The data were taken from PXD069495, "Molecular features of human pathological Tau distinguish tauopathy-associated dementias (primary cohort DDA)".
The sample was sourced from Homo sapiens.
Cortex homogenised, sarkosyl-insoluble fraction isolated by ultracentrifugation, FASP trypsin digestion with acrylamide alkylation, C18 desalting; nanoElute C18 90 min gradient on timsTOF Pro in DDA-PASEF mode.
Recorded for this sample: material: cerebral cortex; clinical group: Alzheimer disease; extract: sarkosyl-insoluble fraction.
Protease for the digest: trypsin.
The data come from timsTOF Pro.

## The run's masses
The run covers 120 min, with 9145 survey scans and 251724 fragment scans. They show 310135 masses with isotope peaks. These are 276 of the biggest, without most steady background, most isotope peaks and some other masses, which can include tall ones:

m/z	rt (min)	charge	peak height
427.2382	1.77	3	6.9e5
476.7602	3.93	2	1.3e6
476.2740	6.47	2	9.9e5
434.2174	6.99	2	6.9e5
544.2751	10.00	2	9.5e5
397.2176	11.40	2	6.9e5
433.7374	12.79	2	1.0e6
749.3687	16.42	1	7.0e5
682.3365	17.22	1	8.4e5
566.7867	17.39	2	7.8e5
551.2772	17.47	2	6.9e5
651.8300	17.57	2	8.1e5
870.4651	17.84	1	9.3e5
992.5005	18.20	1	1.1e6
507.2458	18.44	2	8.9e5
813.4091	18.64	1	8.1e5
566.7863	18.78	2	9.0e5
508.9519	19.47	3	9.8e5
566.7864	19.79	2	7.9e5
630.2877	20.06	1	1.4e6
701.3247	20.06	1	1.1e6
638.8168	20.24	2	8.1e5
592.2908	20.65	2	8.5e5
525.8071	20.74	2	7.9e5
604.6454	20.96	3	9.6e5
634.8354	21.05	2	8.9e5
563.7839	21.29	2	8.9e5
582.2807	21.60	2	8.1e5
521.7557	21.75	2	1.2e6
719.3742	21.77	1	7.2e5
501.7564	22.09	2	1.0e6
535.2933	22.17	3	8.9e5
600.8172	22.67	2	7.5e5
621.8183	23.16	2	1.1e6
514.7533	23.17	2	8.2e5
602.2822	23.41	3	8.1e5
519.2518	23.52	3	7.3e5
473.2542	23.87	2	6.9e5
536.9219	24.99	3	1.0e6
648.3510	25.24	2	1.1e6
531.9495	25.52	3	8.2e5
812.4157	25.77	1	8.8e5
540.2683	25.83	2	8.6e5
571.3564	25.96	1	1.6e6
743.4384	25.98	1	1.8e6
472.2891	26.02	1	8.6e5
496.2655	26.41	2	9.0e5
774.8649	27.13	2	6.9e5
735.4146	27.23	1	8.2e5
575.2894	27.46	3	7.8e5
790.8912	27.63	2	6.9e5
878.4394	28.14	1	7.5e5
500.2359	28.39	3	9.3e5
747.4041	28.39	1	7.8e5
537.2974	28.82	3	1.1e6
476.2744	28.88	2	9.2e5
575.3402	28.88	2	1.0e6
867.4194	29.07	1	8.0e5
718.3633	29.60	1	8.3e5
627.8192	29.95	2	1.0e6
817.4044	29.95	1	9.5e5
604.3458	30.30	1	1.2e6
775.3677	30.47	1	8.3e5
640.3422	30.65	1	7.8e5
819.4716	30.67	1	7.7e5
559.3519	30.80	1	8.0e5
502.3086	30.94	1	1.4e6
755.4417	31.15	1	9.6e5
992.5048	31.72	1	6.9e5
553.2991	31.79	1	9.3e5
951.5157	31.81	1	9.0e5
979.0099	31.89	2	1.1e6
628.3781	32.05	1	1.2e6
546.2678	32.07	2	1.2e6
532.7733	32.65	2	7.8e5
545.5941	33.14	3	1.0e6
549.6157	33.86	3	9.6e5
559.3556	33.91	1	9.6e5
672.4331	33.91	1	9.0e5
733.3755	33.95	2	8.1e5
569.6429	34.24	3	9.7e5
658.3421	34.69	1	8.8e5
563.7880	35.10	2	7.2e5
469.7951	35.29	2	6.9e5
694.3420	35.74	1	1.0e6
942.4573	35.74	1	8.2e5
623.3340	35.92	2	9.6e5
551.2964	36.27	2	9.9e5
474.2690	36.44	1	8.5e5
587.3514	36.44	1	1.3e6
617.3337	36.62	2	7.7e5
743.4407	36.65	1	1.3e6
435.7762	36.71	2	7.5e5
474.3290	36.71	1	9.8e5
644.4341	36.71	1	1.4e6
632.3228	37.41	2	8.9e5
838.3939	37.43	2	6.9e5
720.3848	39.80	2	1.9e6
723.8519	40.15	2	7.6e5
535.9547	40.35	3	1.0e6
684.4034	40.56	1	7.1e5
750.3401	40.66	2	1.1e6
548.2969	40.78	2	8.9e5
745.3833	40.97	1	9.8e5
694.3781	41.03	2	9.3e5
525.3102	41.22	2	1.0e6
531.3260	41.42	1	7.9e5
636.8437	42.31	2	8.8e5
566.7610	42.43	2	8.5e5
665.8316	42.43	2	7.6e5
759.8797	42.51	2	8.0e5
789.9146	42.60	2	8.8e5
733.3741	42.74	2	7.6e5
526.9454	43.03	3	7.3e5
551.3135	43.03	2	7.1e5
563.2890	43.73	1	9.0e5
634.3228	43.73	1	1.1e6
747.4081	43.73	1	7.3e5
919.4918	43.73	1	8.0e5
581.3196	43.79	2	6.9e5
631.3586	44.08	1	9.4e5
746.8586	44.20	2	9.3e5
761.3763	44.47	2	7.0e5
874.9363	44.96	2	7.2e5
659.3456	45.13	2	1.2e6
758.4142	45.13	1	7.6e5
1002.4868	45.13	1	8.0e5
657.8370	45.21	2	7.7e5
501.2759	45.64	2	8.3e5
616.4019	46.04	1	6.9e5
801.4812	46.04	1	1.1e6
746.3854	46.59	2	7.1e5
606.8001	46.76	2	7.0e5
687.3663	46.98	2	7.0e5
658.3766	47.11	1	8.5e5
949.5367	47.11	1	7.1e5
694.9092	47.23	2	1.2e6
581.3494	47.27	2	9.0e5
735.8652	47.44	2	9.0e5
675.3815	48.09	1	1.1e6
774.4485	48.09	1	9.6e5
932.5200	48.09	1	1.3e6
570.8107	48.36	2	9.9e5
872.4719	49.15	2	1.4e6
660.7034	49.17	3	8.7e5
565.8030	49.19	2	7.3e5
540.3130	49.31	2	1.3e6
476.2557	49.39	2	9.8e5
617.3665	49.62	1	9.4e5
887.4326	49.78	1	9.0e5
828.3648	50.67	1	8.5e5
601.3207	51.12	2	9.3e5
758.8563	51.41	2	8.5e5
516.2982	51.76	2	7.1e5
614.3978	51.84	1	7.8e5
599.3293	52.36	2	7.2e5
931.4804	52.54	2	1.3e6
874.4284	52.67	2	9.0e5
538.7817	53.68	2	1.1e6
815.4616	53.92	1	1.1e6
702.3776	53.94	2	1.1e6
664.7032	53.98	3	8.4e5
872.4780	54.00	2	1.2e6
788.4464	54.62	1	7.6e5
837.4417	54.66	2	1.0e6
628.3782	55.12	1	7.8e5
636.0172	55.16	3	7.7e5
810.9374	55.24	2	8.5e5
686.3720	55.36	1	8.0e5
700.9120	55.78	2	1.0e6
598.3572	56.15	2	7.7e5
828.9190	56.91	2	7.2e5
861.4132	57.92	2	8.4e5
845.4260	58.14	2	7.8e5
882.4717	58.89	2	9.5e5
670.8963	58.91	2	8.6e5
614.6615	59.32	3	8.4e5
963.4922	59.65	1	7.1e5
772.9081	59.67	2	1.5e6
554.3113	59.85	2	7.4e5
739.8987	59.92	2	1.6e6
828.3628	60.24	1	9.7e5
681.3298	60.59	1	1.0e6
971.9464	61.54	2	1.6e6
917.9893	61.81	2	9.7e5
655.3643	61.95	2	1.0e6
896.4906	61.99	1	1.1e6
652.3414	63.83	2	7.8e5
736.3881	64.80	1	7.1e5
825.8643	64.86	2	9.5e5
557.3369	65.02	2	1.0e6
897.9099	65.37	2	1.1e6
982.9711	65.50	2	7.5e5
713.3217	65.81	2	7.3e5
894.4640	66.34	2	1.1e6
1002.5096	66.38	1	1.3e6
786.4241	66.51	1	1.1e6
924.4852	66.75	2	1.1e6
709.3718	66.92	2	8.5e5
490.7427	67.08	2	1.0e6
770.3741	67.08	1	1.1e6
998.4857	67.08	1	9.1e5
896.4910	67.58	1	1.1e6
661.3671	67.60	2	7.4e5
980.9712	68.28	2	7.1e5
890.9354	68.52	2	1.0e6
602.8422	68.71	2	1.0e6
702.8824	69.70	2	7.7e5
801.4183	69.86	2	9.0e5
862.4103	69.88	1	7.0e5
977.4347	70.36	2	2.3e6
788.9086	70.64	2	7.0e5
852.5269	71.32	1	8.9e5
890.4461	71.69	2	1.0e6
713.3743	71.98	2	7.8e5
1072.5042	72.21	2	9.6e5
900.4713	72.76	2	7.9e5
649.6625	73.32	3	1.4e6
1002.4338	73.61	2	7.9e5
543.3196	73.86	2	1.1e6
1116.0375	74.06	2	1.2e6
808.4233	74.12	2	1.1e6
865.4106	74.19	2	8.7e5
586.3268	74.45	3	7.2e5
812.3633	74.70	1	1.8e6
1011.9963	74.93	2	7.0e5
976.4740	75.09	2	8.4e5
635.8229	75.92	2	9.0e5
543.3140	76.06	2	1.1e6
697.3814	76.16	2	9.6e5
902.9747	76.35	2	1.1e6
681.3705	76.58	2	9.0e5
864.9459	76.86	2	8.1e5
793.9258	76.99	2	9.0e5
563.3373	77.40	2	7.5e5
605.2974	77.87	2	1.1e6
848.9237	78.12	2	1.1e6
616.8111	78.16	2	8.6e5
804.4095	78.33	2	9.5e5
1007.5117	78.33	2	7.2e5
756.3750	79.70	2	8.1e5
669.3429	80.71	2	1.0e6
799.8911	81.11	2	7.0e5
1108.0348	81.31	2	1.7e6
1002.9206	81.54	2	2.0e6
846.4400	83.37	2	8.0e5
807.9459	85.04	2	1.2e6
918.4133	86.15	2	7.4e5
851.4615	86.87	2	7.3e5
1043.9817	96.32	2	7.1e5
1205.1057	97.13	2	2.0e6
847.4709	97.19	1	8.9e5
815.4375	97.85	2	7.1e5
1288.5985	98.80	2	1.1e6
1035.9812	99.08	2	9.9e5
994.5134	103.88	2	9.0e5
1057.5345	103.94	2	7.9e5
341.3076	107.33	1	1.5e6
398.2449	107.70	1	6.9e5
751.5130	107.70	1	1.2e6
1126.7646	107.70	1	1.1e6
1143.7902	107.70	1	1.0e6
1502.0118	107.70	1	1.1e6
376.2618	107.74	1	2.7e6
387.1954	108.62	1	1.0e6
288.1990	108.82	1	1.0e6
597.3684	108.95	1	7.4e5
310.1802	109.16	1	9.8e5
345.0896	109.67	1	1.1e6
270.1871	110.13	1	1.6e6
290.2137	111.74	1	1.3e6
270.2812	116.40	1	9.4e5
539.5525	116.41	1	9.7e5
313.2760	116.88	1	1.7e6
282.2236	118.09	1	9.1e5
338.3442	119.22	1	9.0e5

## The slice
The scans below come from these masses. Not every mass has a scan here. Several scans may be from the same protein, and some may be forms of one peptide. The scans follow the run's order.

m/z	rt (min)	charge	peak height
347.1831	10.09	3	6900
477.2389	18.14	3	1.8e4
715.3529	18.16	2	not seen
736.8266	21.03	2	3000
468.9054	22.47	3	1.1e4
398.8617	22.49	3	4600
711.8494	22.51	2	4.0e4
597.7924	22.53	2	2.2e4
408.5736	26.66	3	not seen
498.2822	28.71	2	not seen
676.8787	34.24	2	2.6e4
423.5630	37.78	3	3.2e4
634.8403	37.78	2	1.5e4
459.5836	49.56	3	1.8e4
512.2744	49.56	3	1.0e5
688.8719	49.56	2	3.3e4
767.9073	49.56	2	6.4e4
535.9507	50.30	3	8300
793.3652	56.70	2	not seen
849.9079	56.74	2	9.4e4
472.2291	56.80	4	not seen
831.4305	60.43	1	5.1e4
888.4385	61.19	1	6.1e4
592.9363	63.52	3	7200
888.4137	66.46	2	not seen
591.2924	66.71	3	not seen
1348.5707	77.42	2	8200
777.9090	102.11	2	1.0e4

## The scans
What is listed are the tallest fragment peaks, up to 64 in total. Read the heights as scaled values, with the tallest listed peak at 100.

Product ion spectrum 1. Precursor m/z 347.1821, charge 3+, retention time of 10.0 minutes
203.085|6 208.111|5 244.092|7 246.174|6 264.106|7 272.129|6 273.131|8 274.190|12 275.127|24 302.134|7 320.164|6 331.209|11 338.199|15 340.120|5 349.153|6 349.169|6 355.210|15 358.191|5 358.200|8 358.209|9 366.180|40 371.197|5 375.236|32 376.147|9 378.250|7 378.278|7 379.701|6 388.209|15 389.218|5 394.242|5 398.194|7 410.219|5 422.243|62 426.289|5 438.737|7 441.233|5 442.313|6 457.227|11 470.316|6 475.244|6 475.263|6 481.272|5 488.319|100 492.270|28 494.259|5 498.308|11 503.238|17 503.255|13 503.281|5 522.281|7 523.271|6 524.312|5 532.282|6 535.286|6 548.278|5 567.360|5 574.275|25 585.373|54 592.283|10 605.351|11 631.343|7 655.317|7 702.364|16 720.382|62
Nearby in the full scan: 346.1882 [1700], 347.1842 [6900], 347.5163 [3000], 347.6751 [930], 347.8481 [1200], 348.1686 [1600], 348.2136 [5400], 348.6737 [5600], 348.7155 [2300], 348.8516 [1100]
Possible peptides:
* YGVDLHHAK	98%
From: Band 4.1-like protein 3 (EPB41L3, Q9Y2J2) (or a close relative)
Assigned peaks: 203.085 b2-H2O+, 320.164 b3+, 355.210 y3+, 438.737 y8++, 475.244 y4-NH3+, 492.270 y4+, 548.278 b5+, 605.351 y5+, 702.364 y6-H2O+, 720.382 y6+

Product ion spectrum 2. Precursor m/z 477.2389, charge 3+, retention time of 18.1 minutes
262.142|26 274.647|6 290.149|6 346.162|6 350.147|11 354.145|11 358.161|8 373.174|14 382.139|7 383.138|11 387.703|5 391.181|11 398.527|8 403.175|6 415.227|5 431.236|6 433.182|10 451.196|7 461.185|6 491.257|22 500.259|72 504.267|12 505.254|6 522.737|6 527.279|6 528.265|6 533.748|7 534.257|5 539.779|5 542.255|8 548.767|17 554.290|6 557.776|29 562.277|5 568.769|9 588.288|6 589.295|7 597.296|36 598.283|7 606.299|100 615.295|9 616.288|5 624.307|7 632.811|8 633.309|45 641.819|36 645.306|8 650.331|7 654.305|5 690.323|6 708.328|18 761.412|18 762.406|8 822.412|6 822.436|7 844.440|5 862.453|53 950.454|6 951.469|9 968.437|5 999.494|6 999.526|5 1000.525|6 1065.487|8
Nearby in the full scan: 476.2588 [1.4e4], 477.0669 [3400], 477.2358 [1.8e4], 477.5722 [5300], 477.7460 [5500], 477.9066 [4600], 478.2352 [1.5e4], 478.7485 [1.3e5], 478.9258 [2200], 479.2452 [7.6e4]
Possible peptides:
* FAPN[+0.9840]HTKELEDK	99%
From: Band 4.1-like protein 3 (EPB41L3, Q9Y2J2)
Assigned peaks: 262.142 y2+, 350.147 int(PN[+0.9840]H), 358.161 int(LED), 373.174 y3-H2O+, 391.181 y3+, 451.196 int(PN[+0.9840]HT), 491.257 y8-H2O++, 500.259 y8++, 504.267 y4+, 548.767 y9-H2O++, 557.776 y9++, 597.296 y10-H2O++, 606.299 y10++, 615.295 y5-H2O+, 616.288 y5-NH3+, 632.811 y11-H2O++, 633.309 y5+, 641.819 y11++, 708.328 int(PN[+0.9840]HTKE), 761.412 y6+, 844.440 y7-H2O+, 862.453 y7+, 999.526 y8+, 1000.525 y8+ isotope

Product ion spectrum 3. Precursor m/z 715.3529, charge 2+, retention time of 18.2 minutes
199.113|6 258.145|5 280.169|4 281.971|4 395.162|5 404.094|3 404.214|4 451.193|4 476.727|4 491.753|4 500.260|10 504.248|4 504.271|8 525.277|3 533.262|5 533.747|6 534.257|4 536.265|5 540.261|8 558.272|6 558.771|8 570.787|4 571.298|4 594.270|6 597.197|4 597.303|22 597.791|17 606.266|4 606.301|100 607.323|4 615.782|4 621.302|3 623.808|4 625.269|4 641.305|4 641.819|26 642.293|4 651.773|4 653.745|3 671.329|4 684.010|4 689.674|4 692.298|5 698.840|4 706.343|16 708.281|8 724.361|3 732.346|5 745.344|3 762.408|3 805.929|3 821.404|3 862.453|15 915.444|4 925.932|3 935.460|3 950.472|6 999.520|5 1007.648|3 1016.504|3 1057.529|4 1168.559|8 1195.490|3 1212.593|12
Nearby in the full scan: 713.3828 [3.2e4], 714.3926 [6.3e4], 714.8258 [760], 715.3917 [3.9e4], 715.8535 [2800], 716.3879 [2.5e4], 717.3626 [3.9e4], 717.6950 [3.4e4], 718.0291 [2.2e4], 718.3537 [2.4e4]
The same neutral mass as scan 2, at another charge and at about the same time. The peaks in common include scan 2's y4+, y7+, y8+, y8++, y10++ and y11++.
Possible peptides:
* FAPN[+0.9840]HTKELEDK	98%
From: Band 4.1-like protein 3 (EPB41L3, Q9Y2J2)
Assigned peaks: 258.145 int(KE), 451.193 int(PN[+0.9840]HT), 491.753 y8-NH3++, 500.260 y8++, 504.271 y4+, 597.303 y10-H2O++, 597.791 y10-NH3++, 606.301 y10++, 641.819 y11++, 642.293 b11++, 706.343 precursor-H2O++, 862.453 y7+, 999.520 y8+, 1168.559 b10+

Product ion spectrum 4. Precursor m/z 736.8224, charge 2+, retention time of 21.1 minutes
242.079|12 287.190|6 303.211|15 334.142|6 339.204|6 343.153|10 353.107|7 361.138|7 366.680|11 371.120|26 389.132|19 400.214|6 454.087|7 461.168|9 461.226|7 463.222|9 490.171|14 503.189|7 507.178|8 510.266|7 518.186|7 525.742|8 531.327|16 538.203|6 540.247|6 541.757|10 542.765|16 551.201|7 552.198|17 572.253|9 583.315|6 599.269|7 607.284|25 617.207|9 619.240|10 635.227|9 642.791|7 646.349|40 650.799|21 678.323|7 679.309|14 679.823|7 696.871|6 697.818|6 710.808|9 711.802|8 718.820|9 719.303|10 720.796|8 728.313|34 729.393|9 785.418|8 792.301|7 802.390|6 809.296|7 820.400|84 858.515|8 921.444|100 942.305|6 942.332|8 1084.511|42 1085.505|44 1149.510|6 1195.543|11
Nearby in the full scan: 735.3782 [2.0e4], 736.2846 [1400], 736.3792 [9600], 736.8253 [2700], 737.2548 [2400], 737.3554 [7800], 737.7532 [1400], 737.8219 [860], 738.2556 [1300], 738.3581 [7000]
Possible peptides:
* DGSEYTC[+71.0371]DVEKR	99%
From: Band 4.1-like protein 3 (EPB41L3, Q9Y2J2)
Assigned peaks: 242.079 b3-H2O+, 303.211 y2+, 361.138 a4+, 371.120 b4-H2O+, 389.132 b4+, 461.226 y7++, 531.327 y4+, 542.765 y8++, 552.198 b5+, 607.284 y9++, 635.227 b6-H2O+, 646.349 y5+, 650.799 y10++, 679.309 y11++, 728.313 precursor-NH3++, 802.390 y6-H2O+, 820.400 y6+, 921.444 y7+, 942.305 b8+, 1084.511 y8+, 1085.505 y8+ isotope, 1195.543 y9-H2O+

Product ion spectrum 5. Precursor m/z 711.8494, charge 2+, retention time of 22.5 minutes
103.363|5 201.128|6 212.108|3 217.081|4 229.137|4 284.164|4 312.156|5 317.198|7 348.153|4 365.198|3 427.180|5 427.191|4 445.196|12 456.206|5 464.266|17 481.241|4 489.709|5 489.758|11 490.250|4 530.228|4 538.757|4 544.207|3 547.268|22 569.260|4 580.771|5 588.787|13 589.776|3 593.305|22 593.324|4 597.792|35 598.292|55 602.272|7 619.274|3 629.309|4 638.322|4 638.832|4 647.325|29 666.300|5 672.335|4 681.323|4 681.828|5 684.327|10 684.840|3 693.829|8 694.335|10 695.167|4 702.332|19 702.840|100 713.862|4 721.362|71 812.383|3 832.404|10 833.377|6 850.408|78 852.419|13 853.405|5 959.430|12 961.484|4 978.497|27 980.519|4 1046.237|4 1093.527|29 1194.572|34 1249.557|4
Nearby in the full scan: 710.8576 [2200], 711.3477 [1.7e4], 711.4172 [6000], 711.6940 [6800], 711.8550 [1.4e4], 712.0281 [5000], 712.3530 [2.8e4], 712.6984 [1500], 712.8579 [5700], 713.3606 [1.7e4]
Possible peptides:
* EVTDKEQEFAAR	99%
From: Band 4.1-like protein 3 (EPB41L3, Q9Y2J2)
Assigned peaks: 217.081 int(TD), 312.156 b3-H2O+, 317.198 y3+, 348.153 int(EFA), 427.180 b4-H2O+, 445.196 b4+, 464.266 y4+, 481.241 y8-NH3++, 489.758 y8++, 538.757 y9-NH3++, 547.268 y9++, 588.787 y10-H2O++, 593.305 y5+, 597.792 y10++, 638.322 y11-H2O++, 647.325 y11++, 684.327 b6-H2O+, 702.332 b6+, 702.840 precursor-H2O++, 721.362 y6+, 812.383 b7-H2O+, 832.404 y7-H2O+, 833.377 y7-NH3+, 850.408 y7+, 959.430 b8+, 961.484 y8-NH3+, 978.497 y8+, 1093.527 y9+, 1194.572 y10+

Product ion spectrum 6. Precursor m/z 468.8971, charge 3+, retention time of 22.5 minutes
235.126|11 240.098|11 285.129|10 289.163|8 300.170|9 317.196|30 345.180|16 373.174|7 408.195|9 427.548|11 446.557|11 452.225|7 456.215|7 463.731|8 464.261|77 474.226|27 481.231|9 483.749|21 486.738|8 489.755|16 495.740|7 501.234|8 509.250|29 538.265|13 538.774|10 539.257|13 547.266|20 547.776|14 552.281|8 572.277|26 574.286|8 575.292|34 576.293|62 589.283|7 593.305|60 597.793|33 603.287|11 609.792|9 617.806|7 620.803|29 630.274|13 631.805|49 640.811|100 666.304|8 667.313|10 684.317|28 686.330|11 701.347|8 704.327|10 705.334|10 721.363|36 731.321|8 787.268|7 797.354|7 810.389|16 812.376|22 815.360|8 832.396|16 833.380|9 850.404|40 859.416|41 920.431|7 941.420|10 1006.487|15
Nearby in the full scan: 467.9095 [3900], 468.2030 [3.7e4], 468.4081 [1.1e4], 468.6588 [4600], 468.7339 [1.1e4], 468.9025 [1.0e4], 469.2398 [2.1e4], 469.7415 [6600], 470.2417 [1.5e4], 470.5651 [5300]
Relative to scan 5, the neutral mass is about 18.01 Da lighter. The peaks in common include that scan's y3+, y4+, y5+, y6+, y7+, y8++, y9++ and y10++. Moved by the same mass: that scan's b6+ to 684.317, b8+ to 941.420.
Possible peptides:
* [-18.0106]-EVTDKEQEFAAR	70%
From: Band 4.1-like protein 3 (EPB41L3, Q9Y2J2), if the peptide is right
Assigned peaks: 300.170 y3-NH3+, 317.196 y3+, 373.174 int(DKE), 464.261 y4+, 489.755 y8++, 538.265 y9-H2O++, 547.266 y9++, 575.292 y5-H2O+, 589.283 y10-NH3++, 593.305 y5+, 597.793 y10++, 666.304 b6-H2O+, 684.317 b6+, 721.363 y6+, 812.376 b7+, 832.396 y7-H2O+, 833.380 y7-NH3+, 850.404 y7+, 941.420 b8+

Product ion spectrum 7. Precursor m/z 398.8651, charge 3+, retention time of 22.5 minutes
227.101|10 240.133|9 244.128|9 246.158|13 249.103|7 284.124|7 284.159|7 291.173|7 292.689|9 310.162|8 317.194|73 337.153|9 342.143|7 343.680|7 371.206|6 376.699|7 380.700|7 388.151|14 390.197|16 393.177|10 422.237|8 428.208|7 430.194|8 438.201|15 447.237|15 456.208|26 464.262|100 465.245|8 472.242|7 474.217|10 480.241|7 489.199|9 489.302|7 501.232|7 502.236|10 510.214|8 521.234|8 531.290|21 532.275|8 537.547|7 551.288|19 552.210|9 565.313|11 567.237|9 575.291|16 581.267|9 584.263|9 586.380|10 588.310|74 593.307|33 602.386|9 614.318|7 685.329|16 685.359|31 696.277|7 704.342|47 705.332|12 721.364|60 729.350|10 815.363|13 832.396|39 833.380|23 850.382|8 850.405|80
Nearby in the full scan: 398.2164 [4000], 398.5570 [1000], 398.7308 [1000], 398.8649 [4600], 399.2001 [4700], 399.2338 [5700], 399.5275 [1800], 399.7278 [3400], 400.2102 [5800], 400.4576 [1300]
Against scan 5, the neutral mass is about 228.11 Da lighter. The two peak together, so the shorter may have broken off the longer in the ion source. The peaks in common include scan 5's y3+, y4+, y5+, y6+ and y7+. Shifted by that mass: that scan's b6+ to 474.217 (b4+ here).
Possible peptides:
* TDKEQEFAAR	99%
From: Band 4.1-like protein 3 (EPB41L3, Q9Y2J2)
Assigned peaks: 244.128 int(DK), 246.158 y2+, 317.194 y3+, 447.237 y4-NH3+, 456.208 b4-H2O+, 464.262 y4+, 474.217 b4+, 501.232 int(DKEQ), 575.291 y5-H2O+, 584.263 b5-H2O+, 593.307 y5+, 704.342 y6-NH3+, 721.364 y6+, 832.396 y7-H2O+, 833.380 y7-NH3+, 850.405 y7+

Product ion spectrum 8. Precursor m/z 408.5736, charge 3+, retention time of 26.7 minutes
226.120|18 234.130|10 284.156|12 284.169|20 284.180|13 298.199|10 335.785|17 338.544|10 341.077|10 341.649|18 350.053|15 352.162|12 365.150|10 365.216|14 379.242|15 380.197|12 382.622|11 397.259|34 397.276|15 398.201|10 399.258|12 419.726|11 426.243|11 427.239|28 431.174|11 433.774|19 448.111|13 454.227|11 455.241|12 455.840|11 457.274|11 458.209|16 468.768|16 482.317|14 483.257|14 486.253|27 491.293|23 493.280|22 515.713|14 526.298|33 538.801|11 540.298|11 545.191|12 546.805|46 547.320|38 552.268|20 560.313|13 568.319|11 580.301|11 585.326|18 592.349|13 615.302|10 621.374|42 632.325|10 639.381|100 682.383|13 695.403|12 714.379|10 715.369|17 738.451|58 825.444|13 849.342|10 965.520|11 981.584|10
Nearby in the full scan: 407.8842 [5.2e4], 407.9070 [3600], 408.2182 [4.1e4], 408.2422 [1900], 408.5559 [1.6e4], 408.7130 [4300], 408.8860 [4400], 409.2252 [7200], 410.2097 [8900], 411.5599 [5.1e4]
Possible peptides:
* LEDKVIELHK	99%
From: Band 4.1-like protein 3 (EPB41L3, Q9Y2J2)
Assigned peaks: 284.156 b5-H2O++, 284.169 y2+, 379.242 y3-H2O+, 397.259 y3+, 433.774 y7++, 486.253 b4+, 491.293 y8++, 493.280 int(IELH), 526.298 y4+, 546.805 y9-H2O++, 585.326 b5+, 621.374 y5-H2O+, 639.381 y5+, 738.451 y6+, 981.584 y8+

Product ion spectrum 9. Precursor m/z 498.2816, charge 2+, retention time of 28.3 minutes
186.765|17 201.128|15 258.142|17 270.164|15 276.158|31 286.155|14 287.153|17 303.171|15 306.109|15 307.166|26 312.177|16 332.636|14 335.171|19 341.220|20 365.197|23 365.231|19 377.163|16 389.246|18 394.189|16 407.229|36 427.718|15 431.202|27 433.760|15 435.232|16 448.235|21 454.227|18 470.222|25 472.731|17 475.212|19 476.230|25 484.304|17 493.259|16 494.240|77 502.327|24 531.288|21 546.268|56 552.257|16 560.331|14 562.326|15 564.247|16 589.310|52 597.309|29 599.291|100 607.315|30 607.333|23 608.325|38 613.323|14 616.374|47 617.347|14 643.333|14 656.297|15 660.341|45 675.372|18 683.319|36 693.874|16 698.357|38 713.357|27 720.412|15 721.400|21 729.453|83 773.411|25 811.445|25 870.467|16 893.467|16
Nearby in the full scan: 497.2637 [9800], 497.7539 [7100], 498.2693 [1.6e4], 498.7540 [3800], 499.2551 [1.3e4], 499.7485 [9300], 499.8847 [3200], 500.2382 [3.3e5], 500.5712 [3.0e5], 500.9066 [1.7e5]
Possible peptides:
* EHLNLLEK	99%
From: Band 4.1-like protein 3 (EPB41L3, Q9Y2J2) (or a close relative)
Assigned peaks: 258.142 y2-H2O+, 276.158 y2+, 341.220 int(LNL), 365.197 int(HLN), 365.231 y6++, 389.246 y3+, 433.760 y7++, 476.230 b4-H2O+, 484.304 y4-H2O+, 494.240 b4+, 502.327 y4+, 589.310 b5-H2O+, 607.315 b5+, 616.374 y5+, 720.412 b6+, 729.453 y6+

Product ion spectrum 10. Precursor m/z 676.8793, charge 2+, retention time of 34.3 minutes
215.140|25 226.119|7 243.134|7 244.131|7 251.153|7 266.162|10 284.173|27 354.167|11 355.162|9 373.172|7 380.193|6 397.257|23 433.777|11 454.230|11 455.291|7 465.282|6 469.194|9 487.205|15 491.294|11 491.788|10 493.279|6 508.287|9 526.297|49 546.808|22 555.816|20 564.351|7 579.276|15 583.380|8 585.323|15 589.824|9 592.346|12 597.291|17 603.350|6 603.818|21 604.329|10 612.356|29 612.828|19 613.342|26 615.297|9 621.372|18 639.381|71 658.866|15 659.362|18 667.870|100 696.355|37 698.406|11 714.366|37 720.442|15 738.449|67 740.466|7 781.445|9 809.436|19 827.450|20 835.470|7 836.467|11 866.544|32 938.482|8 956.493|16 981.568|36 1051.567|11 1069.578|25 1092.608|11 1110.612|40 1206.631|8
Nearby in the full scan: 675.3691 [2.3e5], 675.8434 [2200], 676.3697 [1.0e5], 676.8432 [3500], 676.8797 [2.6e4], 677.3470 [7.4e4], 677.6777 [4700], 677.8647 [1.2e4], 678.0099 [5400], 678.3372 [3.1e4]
Compared with scan 8, this peptide measures about 129.05 Da heavier. Shared peaks include scan 8's y2+, y3+, y4+, y5+, y6+, y7++, y8+ and y8++. Shifted by that mass: scan 8's b4+ to 615.297 (b5+ here), b5+ to 714.366 (b6+ here).
Possible peptides:
* ELEDKVIELHK	99%
From: Band 4.1-like protein 3 (EPB41L3, Q9Y2J2)
Assigned peaks: 215.140 a2+, 243.134 b2+, 244.131 int(DK), 266.162 y2-H2O+, 284.173 y2+, 354.167 b3-H2O+, 355.162 int(EDK-H2O), 373.172 int(EDK), 380.193 int(ELH), 397.257 y3+, 433.777 y7++, 469.194 b4-H2O+, 487.205 b4+, 491.294 y8++, 493.279 int(IELH), 508.287 y4-H2O+, 526.297 y4+, 546.808 y9-H2O++, 555.816 y9++, 597.291 b5-H2O+, 603.350 y10-H2O++, 603.818 b10++, 612.356 y10++, 615.297 b5+, 621.372 y5-H2O+, 639.381 y5+, 667.870 precursor-H2O++, 696.355 b6-H2O+, 714.366 b6+, 720.442 y6-H2O+, 738.449 y6+, 809.436 b7-H2O+, 827.450 b7+, 866.544 y7+, 938.482 b8-H2O+, 956.493 b8+, 981.568 y8+, 1051.567 b9-H2O+, 1069.578 b9+, 1092.608 y9-H2O+, 1110.612 y9+, 1206.631 b10+

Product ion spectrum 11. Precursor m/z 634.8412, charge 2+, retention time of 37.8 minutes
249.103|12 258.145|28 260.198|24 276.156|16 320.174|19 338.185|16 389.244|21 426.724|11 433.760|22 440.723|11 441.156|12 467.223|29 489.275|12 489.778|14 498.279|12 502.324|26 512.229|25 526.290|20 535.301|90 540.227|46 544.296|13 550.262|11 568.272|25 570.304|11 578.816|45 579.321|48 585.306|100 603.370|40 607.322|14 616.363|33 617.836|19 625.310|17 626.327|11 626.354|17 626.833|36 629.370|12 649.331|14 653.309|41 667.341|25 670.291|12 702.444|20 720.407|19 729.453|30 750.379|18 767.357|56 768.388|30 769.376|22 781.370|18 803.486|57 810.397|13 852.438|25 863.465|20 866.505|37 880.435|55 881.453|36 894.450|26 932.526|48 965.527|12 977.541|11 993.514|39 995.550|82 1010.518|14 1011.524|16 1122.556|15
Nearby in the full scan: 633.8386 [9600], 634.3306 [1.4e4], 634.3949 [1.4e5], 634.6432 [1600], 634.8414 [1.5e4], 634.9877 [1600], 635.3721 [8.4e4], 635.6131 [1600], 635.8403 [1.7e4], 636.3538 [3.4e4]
Against scan 9, this peptide measures about 273.12 Da heavier. Shared peaks include scan 9's y2+, y3+, y4+, y5+, y6+ and y7++. Shifted by that mass: scan 9's b4+ to 767.357 (b6+ here), b5+ to 880.435 (b7+ here), b6+ to 993.514 (b8+ here).
Possible peptides:
* VC[+71.0371]EHLNLLEK	99%
From: Band 4.1-like protein 3 (EPB41L3, Q9Y2J2) (or a close relative)
Assigned peaks: 258.145 y2-H2O+, 276.156 y2+, 389.244 y3+, 433.760 y7++, 440.723 b7++, 441.156 int(C[+71.0371]EH), 489.275 y8-H2O++, 489.778 y8-H2O++ isotope, 498.279 y8++, 502.324 y4+, 512.229 a4+, 540.227 b4+, 585.306 y9++, 616.363 y5+, 625.310 a5+, 626.327 precursor-NH3++, 653.309 b5+, 729.453 y6+, 767.357 b6+, 852.438 a7+, 866.505 y7+, 880.435 b7+, 965.527 a8+, 977.541 y8-H2O+, 993.514 b8+, 995.550 y8+, 1122.556 b9+
Probably co-isolated: LSHETVTIELK (2+), giving 260.198 y2+, 338.185 b3+, 467.223 b4+, 568.272 b5+, 603.370 y5+, 667.341 b6+, 702.444 y6+, 768.388 b7+, 803.486 y7+, 932.526 y8+, 1010.518 b9+

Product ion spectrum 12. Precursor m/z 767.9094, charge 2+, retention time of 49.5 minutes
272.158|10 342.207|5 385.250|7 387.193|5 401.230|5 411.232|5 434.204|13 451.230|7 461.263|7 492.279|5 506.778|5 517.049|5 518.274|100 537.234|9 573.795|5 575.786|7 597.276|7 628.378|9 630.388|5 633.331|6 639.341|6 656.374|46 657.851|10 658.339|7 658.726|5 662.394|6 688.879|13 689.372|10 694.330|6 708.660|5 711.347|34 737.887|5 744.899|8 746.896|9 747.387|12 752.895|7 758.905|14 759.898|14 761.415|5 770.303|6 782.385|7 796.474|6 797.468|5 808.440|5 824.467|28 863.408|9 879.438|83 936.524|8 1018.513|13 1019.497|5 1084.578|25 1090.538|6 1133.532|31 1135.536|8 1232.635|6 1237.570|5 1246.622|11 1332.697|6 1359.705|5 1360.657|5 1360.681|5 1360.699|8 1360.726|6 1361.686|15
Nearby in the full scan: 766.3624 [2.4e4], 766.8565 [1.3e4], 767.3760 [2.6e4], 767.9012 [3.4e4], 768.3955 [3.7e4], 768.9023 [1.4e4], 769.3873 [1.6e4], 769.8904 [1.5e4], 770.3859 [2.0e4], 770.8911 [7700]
Possible peptides:
* SALIDRPAPYFER	99%
From: Band 4.1-like protein 3 (EPB41L3, Q9Y2J2)
Assigned peaks: 272.158 b3+, 385.250 b4+, 434.204 y3-NH3+, 451.230 y3+, 461.263 b9++, 518.274 y8++, 537.234 int(PYFE), 575.786 y9++, 597.276 y4-NH3+, 628.378 a6+, 639.341 b6-NH3+, 656.374 b6+, 688.879 y11++, 694.330 y5-NH3+, 711.347 y5+, 758.905 precursor-H2O++, 782.385 y6+, 796.474 a8+, 824.467 b8+, 879.438 y7+, 1018.513 y8-NH3+, 1084.578 b10+, 1133.532 y9-NH3+, 1246.622 y10-NH3+, 1332.697 a12+, 1359.705 y11-NH3+, 1360.681 b12+, 1360.699 y11-NH3+ isotope

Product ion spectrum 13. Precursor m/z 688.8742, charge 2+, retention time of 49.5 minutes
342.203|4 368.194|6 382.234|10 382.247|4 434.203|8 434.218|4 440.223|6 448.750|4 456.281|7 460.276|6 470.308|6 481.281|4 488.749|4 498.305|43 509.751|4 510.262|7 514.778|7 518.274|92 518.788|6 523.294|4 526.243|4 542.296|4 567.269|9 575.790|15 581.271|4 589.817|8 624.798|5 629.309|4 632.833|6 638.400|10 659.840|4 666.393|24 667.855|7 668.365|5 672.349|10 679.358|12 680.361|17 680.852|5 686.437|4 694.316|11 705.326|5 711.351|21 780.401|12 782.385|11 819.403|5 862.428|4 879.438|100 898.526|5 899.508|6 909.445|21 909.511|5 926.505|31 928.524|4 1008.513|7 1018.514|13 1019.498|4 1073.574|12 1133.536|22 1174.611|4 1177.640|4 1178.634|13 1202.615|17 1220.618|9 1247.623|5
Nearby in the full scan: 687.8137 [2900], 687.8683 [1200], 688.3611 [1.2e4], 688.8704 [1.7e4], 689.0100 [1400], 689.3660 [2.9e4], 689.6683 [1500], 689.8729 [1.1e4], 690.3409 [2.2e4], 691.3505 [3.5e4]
Relative to scan 12, this peptide measures about 158.07 Da lighter. The two peak together, so the shorter may have broken off the longer in the ion source. Recurring here: that scan's y5+, y6+, y7+, y8++ and y9++. Moved by the same mass: that scan's b6+ to 498.305 (b4+ here), b8+ to 666.393 (b6+ here), b10+ to 926.505 (b8+ here), b12+ to 1202.615 (b10+ here).
Possible peptides:
* LIDRPAPYFER	99%
From: Band 4.1-like protein 3 (EPB41L3, Q9Y2J2)
Assigned peaks: 342.203 b3+, 434.203 y3-NH3+, 440.223 y7++, 470.308 a4+, 481.281 b4-NH3+, 498.305 b4+, 518.274 y8++, 567.269 y9-NH3++, 575.790 y9++, 638.400 a6+, 666.393 b6+, 680.361 precursor-NH3++, 694.316 y5-NH3+, 705.326 int(PAPYFE), 711.351 y5+, 782.385 y6+, 879.438 y7+, 926.505 b8+, 1018.514 y8-NH3+, 1073.574 b9+, 1133.536 y9-NH3+, 1202.615 b10+

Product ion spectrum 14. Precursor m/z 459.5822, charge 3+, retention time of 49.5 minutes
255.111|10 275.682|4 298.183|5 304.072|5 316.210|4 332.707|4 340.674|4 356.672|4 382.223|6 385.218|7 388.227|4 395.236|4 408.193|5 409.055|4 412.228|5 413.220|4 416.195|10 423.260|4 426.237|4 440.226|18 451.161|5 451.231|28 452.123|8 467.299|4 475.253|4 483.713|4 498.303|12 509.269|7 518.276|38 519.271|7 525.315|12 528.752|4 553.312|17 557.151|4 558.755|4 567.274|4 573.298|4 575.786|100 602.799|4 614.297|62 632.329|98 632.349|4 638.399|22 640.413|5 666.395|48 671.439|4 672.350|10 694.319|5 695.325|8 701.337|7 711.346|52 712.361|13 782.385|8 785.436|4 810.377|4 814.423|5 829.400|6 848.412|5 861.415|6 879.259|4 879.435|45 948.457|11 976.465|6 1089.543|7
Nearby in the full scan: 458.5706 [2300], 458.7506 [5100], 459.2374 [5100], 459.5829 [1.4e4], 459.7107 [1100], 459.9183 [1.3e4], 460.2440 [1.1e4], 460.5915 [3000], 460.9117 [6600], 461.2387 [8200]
The same neutral mass as scan 13, in a different charge state and at about the same time. Recurring here: that scan's b4+, b6+, y5+, y6+, y7+, y7++, y8++ and y9++.
Possible peptides:
* LIDRPAPYFER	99%
From: Band 4.1-like protein 3 (EPB41L3, Q9Y2J2)
Assigned peaks: 298.183 b5++, 382.223 b7++, 385.218 int(IDR), 408.193 int(PYF), 440.226 y7++, 451.231 y3+, 498.303 b4+, 509.269 y8-H2O++, 518.276 y8++, 567.274 y9-NH3++, 575.786 y9++, 614.297 y4+, 632.329 y10++, 638.399 a6+, 666.395 b6+, 694.319 y5-NH3+, 711.346 y5+, 782.385 y6+, 861.415 y7-H2O+, 879.435 y7+

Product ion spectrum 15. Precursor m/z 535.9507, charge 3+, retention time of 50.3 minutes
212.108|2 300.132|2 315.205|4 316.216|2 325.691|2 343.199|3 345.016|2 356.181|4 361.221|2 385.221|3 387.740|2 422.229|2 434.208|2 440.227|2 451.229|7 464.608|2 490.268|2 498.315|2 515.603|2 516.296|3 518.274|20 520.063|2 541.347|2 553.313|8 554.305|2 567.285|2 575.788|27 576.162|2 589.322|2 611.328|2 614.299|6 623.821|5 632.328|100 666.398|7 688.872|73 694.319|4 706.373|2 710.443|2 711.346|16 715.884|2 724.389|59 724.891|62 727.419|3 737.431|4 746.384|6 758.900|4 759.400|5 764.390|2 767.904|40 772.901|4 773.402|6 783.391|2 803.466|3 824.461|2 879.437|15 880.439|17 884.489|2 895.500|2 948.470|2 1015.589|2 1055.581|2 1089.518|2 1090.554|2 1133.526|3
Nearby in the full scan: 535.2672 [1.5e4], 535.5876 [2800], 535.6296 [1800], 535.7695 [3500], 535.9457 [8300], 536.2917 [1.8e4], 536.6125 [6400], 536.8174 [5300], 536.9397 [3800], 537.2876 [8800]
Against scan 12, this peptide measures about 71.03 Da heavier. The peaks in common include that scan's y3+, y5+, y7+, y8++, y9++ and y11++. Shifted by that mass: that scan's b8+ to 895.500 (b9+ here).
Possible peptides:
* ASALIDRPAPYFER	99%
From: Band 4.1-like protein 3 (EPB41L3, Q9Y2J2)
Assigned peaks: 315.205 a4+, 343.199 b4+, 356.181 y5++, 385.221 int(IDR), 434.208 y3-NH3+, 440.227 y7++, 451.229 y3+, 518.274 y8++, 575.788 y9++, 614.299 y4+, 623.821 y10-NH3++, 632.328 y10++, 688.872 y11++, 694.319 y5-NH3+, 711.346 y5+, 715.884 y12-NH3++, 724.389 y12++, 724.891 y12++ isotope, 727.419 b7+, 758.900 y13-H2O++, 759.400 y13-NH3++, 767.904 y13++, 824.461 b8+, 879.437 y7+, 895.500 b9+, 1133.526 y9-NH3+

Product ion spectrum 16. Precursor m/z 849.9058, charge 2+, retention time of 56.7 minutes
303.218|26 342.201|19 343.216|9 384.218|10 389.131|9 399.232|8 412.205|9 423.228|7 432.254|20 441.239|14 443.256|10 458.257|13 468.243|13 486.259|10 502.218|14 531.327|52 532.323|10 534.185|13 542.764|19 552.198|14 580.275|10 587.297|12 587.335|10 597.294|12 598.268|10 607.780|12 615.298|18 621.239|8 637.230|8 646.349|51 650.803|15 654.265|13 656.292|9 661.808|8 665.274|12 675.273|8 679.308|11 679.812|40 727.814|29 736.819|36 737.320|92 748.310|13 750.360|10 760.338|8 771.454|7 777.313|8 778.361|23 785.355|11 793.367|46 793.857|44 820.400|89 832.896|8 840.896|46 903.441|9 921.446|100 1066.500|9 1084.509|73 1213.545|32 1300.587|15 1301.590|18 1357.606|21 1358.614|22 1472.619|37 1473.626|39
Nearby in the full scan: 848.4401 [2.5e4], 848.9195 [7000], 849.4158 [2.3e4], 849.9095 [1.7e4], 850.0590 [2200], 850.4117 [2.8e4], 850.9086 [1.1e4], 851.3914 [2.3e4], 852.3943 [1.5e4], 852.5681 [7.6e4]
Relative to scan 4, the neutral mass is about 226.17 Da heavier. Recurring here: that scan's y4+, y5+, y6+, y7+, y8+, y8++, y10++ and y11++. Shifted by that mass: that scan's b4+ to 615.298 (b6+ here), b5+ to 778.361 (b7+ here).
Possible peptides:
* LLDGSEYTC[+71.0371]DVEKR	99%
From: Band 4.1-like protein 3 (EPB41L3, Q9Y2J2)
Assigned peaks: 303.218 y2+, 342.201 b3+, 389.131 int(DGSE), 399.232 b4+, 432.254 y3+, 468.243 b5-H2O+, 486.259 b5+, 531.327 y4+, 542.764 y8++, 597.294 b6-H2O+, 598.268 y9-H2O++, 615.298 b6+, 646.349 y5+, 650.803 y10++, 679.308 y11++, 727.814 y12-H2O++, 736.819 y12++, 760.338 b7-H2O+, 778.361 b7+, 793.367 y13++, 820.400 y6+, 840.896 precursor-H2O++, 903.441 y7-H2O+, 921.446 y7+, 1066.500 y8-H2O+, 1084.509 y8+, 1213.545 y9+, 1300.587 y10+, 1301.590 y10+ isotope, 1357.606 y11+, 1358.614 y11+ isotope, 1472.619 y12+, 1473.626 y12+ isotope

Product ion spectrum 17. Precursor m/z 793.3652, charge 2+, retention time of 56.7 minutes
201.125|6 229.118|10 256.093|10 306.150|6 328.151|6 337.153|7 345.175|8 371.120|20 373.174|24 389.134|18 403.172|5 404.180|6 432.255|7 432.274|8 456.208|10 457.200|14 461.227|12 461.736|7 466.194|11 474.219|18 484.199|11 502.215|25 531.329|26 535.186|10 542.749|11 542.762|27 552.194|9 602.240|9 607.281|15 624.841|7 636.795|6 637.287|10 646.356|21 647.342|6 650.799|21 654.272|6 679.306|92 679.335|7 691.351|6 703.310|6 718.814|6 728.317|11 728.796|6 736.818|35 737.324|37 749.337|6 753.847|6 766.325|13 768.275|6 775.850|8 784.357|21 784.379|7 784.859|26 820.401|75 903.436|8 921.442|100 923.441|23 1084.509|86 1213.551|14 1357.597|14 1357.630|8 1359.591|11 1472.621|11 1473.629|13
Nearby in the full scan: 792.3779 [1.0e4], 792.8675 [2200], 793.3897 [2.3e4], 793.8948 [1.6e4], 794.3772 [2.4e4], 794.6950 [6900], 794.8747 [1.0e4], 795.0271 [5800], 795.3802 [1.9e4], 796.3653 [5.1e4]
Compared with scan 16, the neutral mass is about 113.08 Da lighter. Recurring here: that scan's y8+, y8++, y9+, y10++, y11+, y11++, y12+ and y12++. Moved by the same mass: scan 16's b3+ to 229.118 (b2+ here), b5+ to 373.174 (b4+ here), b6+ to 502.215 (b5+ here).
Possible peptides:
* LDGSEYTC[+71.0371]DVEKR	99%
From: Band 4.1-like protein 3 (EPB41L3, Q9Y2J2)
Assigned peaks: 201.125 a2+, 229.118 b2+, 345.175 a4+, 373.174 b4+, 432.255 y3+, 461.227 y7++, 474.219 a5+, 484.199 b5-H2O+, 502.215 b5+, 531.329 y4+, 542.762 y8++, 607.281 y9++, 646.356 y5+, 650.799 y10++, 679.306 y11++, 728.317 y12-NH3++, 736.818 y12++, 737.324 y12++ isotope, 766.325 b7+, 784.357 precursor-H2O++, 784.859 precursor-NH3++, 820.401 y6+, 903.436 y7-H2O+, 921.442 y7+, 1084.509 y8+, 1213.551 y9+, 1357.597 y11+, 1472.621 y12+, 1473.629 y12+ isotope

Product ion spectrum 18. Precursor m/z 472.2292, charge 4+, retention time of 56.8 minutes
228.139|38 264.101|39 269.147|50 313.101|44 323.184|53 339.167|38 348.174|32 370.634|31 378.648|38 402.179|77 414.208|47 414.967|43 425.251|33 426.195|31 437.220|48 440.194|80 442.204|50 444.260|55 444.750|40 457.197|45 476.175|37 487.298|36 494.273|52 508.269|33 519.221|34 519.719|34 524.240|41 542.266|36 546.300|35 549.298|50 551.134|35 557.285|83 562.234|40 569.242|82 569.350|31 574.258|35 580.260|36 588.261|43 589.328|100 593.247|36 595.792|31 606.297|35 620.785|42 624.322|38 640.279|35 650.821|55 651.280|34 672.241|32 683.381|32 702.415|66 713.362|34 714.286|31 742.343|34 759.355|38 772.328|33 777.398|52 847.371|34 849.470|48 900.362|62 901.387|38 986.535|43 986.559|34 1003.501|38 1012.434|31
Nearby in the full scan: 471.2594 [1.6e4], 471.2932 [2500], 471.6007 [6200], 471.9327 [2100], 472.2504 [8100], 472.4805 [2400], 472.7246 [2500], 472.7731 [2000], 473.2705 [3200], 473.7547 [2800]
Possible peptides:
* GMT[-18.0106]PAEAEMHFLENAKK	20%
* GMTPAE[-18.0106]AEMHFLENAKK	10%
* GMTPAEAE[-18.0106]MHFLENAKK	10%
The site of the modification is ambiguous.
From: Band 4.1-like protein 3 (EPB41L3, Q9Y2J2), if the peptide is right
Assigned peaks, taking the likeliest candidate: 425.251 y7++, 440.194 b5+, 519.221 b10++, 519.719 b10++ isotope, 569.242 b6+, 589.328 y5+, 640.279 b7+, 650.821 y11-NH3++, 702.415 y6+, 849.470 y7+, 900.362 b9+, 986.535 y8+

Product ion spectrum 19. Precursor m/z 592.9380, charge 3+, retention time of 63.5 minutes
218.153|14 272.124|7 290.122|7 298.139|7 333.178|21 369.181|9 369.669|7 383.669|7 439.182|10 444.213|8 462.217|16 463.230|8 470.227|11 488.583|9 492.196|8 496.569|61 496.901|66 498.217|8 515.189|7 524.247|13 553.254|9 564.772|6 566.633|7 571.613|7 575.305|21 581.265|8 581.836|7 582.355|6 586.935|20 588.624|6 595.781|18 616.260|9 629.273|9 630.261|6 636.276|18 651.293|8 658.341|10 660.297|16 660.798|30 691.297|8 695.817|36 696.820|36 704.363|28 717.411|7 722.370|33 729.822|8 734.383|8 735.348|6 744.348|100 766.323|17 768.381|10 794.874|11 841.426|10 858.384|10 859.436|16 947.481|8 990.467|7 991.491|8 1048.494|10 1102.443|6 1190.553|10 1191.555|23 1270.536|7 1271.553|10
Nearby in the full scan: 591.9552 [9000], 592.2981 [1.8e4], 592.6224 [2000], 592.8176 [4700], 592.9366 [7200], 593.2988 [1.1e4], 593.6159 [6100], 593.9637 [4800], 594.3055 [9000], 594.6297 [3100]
Possible peptides:
* GMTPAEAEMHFLEN[+0.9840]AK	99%
From: Band 4.1-like protein 3 (EPB41L3, Q9Y2J2)
Assigned peaks: 218.153 y2+, 272.124 int(AEA), 290.122 b3+, 298.139 int(PAE), 333.178 y3+, 369.181 int(PAEA), 444.213 y4-H2O+, 462.217 y4+, 496.569 y13+++, 496.901 y13+++ isotope, 498.217 int(PAEAE), 575.305 y5+, 586.935 precursor-H2O+++, 595.781 y10++, 651.293 y11-H2O++, 660.297 y11++, 695.817 y12++, 704.363 y6-H2O+, 722.370 y6+, 735.348 y13-H2O++, 744.348 y13++, 794.874 y14++, 841.426 y7-H2O+, 859.436 y7+, 990.467 y8+, 1190.553 y10+

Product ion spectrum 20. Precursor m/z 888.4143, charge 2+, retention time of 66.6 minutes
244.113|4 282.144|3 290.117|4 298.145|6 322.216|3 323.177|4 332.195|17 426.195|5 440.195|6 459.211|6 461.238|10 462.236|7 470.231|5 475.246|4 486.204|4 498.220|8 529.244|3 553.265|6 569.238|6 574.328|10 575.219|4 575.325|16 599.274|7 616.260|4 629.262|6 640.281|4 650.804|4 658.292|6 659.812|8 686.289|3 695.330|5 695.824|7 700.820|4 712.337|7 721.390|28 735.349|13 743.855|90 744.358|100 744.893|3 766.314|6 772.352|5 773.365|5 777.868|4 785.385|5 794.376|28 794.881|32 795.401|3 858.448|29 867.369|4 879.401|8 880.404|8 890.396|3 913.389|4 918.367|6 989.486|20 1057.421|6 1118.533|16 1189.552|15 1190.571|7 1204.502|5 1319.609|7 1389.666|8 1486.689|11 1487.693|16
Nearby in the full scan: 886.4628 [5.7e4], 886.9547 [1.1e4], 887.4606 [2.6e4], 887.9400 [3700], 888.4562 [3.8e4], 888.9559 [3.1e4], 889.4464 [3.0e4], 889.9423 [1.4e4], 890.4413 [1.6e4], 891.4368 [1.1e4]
Compared with scan 19, this peptide measures about 0.98 Da lighter. Recurring here: that scan's b3+. Moved by the same mass: that scan's y3+ to 332.195, y4+ to 461.238, y5+ to 574.328, y6+ to 721.390, y7+ to 858.448.
Possible peptides:
* GMTPAEAEMHFLENAK	99%
From: Band 4.1-like protein 3 (EPB41L3, Q9Y2J2)
Assigned peaks: 290.117 b3+, 332.195 y3+, 440.195 b5-H2O+, 461.238 y4+, 498.220 int(PAEAE), 569.238 b6-H2O+, 574.328 y5+, 629.262 int(PAEAEM), 640.281 b7-H2O+, 650.804 y11-H2O++, 658.292 b7+, 659.812 y11++, 695.330 y12++, 721.390 y6+, 735.349 y13-NH3++, 743.855 y13++, 744.358 y13++ isotope, 785.385 y14-H2O++, 794.376 y14++, 794.881 y14++ isotope, 858.448 y7+, 879.401 precursor-H2O++, 918.367 b9+, 989.486 y8+, 1118.533 y9+, 1189.552 y10+, 1389.666 y12+, 1486.689 y13+, 1487.693 y13+ isotope

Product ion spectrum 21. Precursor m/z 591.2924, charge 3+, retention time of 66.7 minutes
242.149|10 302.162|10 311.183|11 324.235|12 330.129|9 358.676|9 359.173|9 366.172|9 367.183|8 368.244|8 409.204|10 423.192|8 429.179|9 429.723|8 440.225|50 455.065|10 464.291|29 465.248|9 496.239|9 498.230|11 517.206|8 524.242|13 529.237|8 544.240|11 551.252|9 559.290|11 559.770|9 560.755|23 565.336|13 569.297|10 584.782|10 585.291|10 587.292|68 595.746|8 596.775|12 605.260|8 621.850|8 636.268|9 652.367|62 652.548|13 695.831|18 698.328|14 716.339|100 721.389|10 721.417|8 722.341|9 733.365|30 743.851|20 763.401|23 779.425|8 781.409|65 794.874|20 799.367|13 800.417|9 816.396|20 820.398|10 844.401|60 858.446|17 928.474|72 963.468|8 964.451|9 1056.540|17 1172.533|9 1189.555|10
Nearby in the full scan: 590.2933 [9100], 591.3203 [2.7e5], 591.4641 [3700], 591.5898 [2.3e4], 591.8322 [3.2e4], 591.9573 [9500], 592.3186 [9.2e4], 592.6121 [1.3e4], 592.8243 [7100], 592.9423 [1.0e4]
Possible peptides:
* RPGEFEQFESTIGFK	99%
From: Band 4.1-like protein 3 (EPB41L3, Q9Y2J2)
Assigned peaks: 311.183 b3+, 358.676 b6++, 423.192 b4-NH3+, 440.225 b4+, 464.291 y4+, 496.239 b8++, 560.755 b9++, 565.336 y5+, 584.782 y10-NH3++, 585.291 precursor-H2O+++, 587.292 b5+, 652.367 y6+, 698.328 b6-H2O+, 716.339 b6+, 722.341 y12-H2O++, 763.401 y7-H2O+, 781.409 y7+, 799.367 y14-H2O++, 816.396 a7+, 844.401 b7+, 928.474 y8+, 1056.540 y9+

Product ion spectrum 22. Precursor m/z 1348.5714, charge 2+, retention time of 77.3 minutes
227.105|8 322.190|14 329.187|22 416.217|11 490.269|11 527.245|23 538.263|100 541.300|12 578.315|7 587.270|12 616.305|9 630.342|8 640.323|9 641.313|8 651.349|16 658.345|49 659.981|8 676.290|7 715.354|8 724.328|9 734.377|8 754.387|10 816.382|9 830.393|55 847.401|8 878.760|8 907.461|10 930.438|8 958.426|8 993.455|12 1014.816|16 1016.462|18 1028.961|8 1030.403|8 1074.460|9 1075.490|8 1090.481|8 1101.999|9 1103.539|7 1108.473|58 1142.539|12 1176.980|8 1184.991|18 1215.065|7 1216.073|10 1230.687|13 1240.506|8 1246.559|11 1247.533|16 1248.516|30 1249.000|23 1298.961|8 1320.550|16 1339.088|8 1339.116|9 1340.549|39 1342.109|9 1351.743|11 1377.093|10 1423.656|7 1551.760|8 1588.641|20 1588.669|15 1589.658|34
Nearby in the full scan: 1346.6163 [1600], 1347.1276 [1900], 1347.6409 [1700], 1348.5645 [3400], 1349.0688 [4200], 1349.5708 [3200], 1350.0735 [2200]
Possible peptides:
* TVQSELGDYDPDEC[+71.0371]GSDYISEFR	99%
From: Band 4.1-like protein 3 (EPB41L3, Q9Y2J2)
Assigned peaks: 322.190 y2+, 329.187 b3+, 416.217 b4+, 527.245 b5-H2O+, 538.263 y4+, 640.323 b6-H2O+, 641.313 b6-NH3+, 651.349 y5+, 658.345 b6+, 715.354 b7+, 830.393 b8+, 993.455 b9+, 1016.462 y8+, 1090.481 b10-H2O+, 1108.473 b10+, 1247.533 y10+, 1248.516 y21++, 1320.550 b12+, 1588.669 y13+

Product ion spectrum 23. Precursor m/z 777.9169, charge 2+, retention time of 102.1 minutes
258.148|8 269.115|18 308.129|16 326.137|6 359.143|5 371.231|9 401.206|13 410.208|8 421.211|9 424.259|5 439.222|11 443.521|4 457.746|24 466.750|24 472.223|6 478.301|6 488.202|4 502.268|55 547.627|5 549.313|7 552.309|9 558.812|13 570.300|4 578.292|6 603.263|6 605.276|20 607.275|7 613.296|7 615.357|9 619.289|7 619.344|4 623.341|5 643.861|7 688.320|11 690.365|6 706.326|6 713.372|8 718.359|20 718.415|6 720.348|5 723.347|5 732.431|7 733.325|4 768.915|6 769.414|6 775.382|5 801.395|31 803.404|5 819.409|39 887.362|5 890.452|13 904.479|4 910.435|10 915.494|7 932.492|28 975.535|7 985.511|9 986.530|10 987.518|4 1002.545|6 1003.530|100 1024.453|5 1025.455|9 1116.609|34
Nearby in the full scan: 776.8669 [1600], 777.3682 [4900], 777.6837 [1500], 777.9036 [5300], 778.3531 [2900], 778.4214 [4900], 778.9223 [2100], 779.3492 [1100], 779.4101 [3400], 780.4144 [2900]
Possible peptides:
* LPC[+71.0371]SFVTLALLGSY	99%
From: Band 4.1-like protein 3 (EPB41L3, Q9Y2J2)
Assigned peaks: 269.115 y2+, 308.129 y3-H2O+, 326.137 y3+, 371.231 int(LLGS), 421.211 y4-H2O+, 439.222 y4+, 472.223 b4+, 552.309 y5+, 605.276 int(PC[+71.0371]SFV), 619.289 b5+, 623.341 y6+, 690.365 a6+, 706.326 int(PC[+71.0371]SFVT), 718.359 b6+, 718.415 y7-H2O+, 768.915 precursor-H2O++, 769.414 precursor-NH3++, 801.395 b7-H2O+, 819.409 b7+, 932.492 b8+, 975.535 a9+, 985.511 b9-H2O+, 1003.530 b9+, 1116.609 b10+

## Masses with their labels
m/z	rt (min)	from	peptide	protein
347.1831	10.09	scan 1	YGVDLHHAK	EPB41L3 (or a close relative)
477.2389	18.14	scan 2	FAPN[+0.9840]HTKELEDK	EPB41L3
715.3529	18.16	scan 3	FAPN[+0.9840]HTKELEDK	EPB41L3
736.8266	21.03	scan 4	DGSEYTC[+71.0371]DVEKR	EPB41L3
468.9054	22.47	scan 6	[-18.0106]-EVTDKEQEFAAR (uncertain)	EPB41L3, if the peptide is right
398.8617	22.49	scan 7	TDKEQEFAAR	EPB41L3
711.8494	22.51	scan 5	EVTDKEQEFAAR	EPB41L3
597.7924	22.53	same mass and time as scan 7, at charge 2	TDKEQEFAAR	EPB41L3
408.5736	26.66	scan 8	LEDKVIELHK	EPB41L3
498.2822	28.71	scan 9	EHLNLLEK	EPB41L3 (or a close relative)
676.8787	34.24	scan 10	ELEDKVIELHK	EPB41L3
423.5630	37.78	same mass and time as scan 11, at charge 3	VC[+71.0371]EHLNLLEK	EPB41L3 (or a close relative)
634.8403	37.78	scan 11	VC[+71.0371]EHLNLLEK	EPB41L3 (or a close relative)
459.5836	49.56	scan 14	LIDRPAPYFER	EPB41L3
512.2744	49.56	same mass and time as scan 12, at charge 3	SALIDRPAPYFER	EPB41L3
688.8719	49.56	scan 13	LIDRPAPYFER	EPB41L3
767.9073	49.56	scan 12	SALIDRPAPYFER	EPB41L3
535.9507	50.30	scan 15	ASALIDRPAPYFER	EPB41L3
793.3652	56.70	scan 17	LDGSEYTC[+71.0371]DVEKR	EPB41L3
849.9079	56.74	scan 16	LLDGSEYTC[+71.0371]DVEKR	EPB41L3
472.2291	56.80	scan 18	GMT[-18.0106]PAEAEMHFLENAKK (only a guess)	EPB41L3, if the peptide is right
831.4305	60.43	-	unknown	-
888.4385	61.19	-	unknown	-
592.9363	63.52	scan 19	GMTPAEAEMHFLEN[+0.9840]AK	EPB41L3
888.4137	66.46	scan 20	GMTPAEAEMHFLENAK	EPB41L3
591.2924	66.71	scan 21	RPGEFEQFESTIGFK	EPB41L3
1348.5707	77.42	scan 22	TVQSELGDYDPDEC[+71.0371]GSDYISEFR	EPB41L3
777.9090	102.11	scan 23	LPC[+71.0371]SFVTLALLGSY	EPB41L3

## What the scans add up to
- Scans 1, 2, 3, 4, 5, 7, 8, 9, 10, 11, 12, 13, 14, 15, 16, 17, 19, 20, 21, 22 and 23: 18 peptides of Band 4.1-like protein 3 (EPB41L3, Q9Y2J2). These scans cover residues 61-72, 116-129, 139-148, 218-272, 276-291, 296-304, 352-366 and 419-432 of its 1087 residues. 3 of the peptides could also come from a close relative. Scans 6 and 18 may belong here too.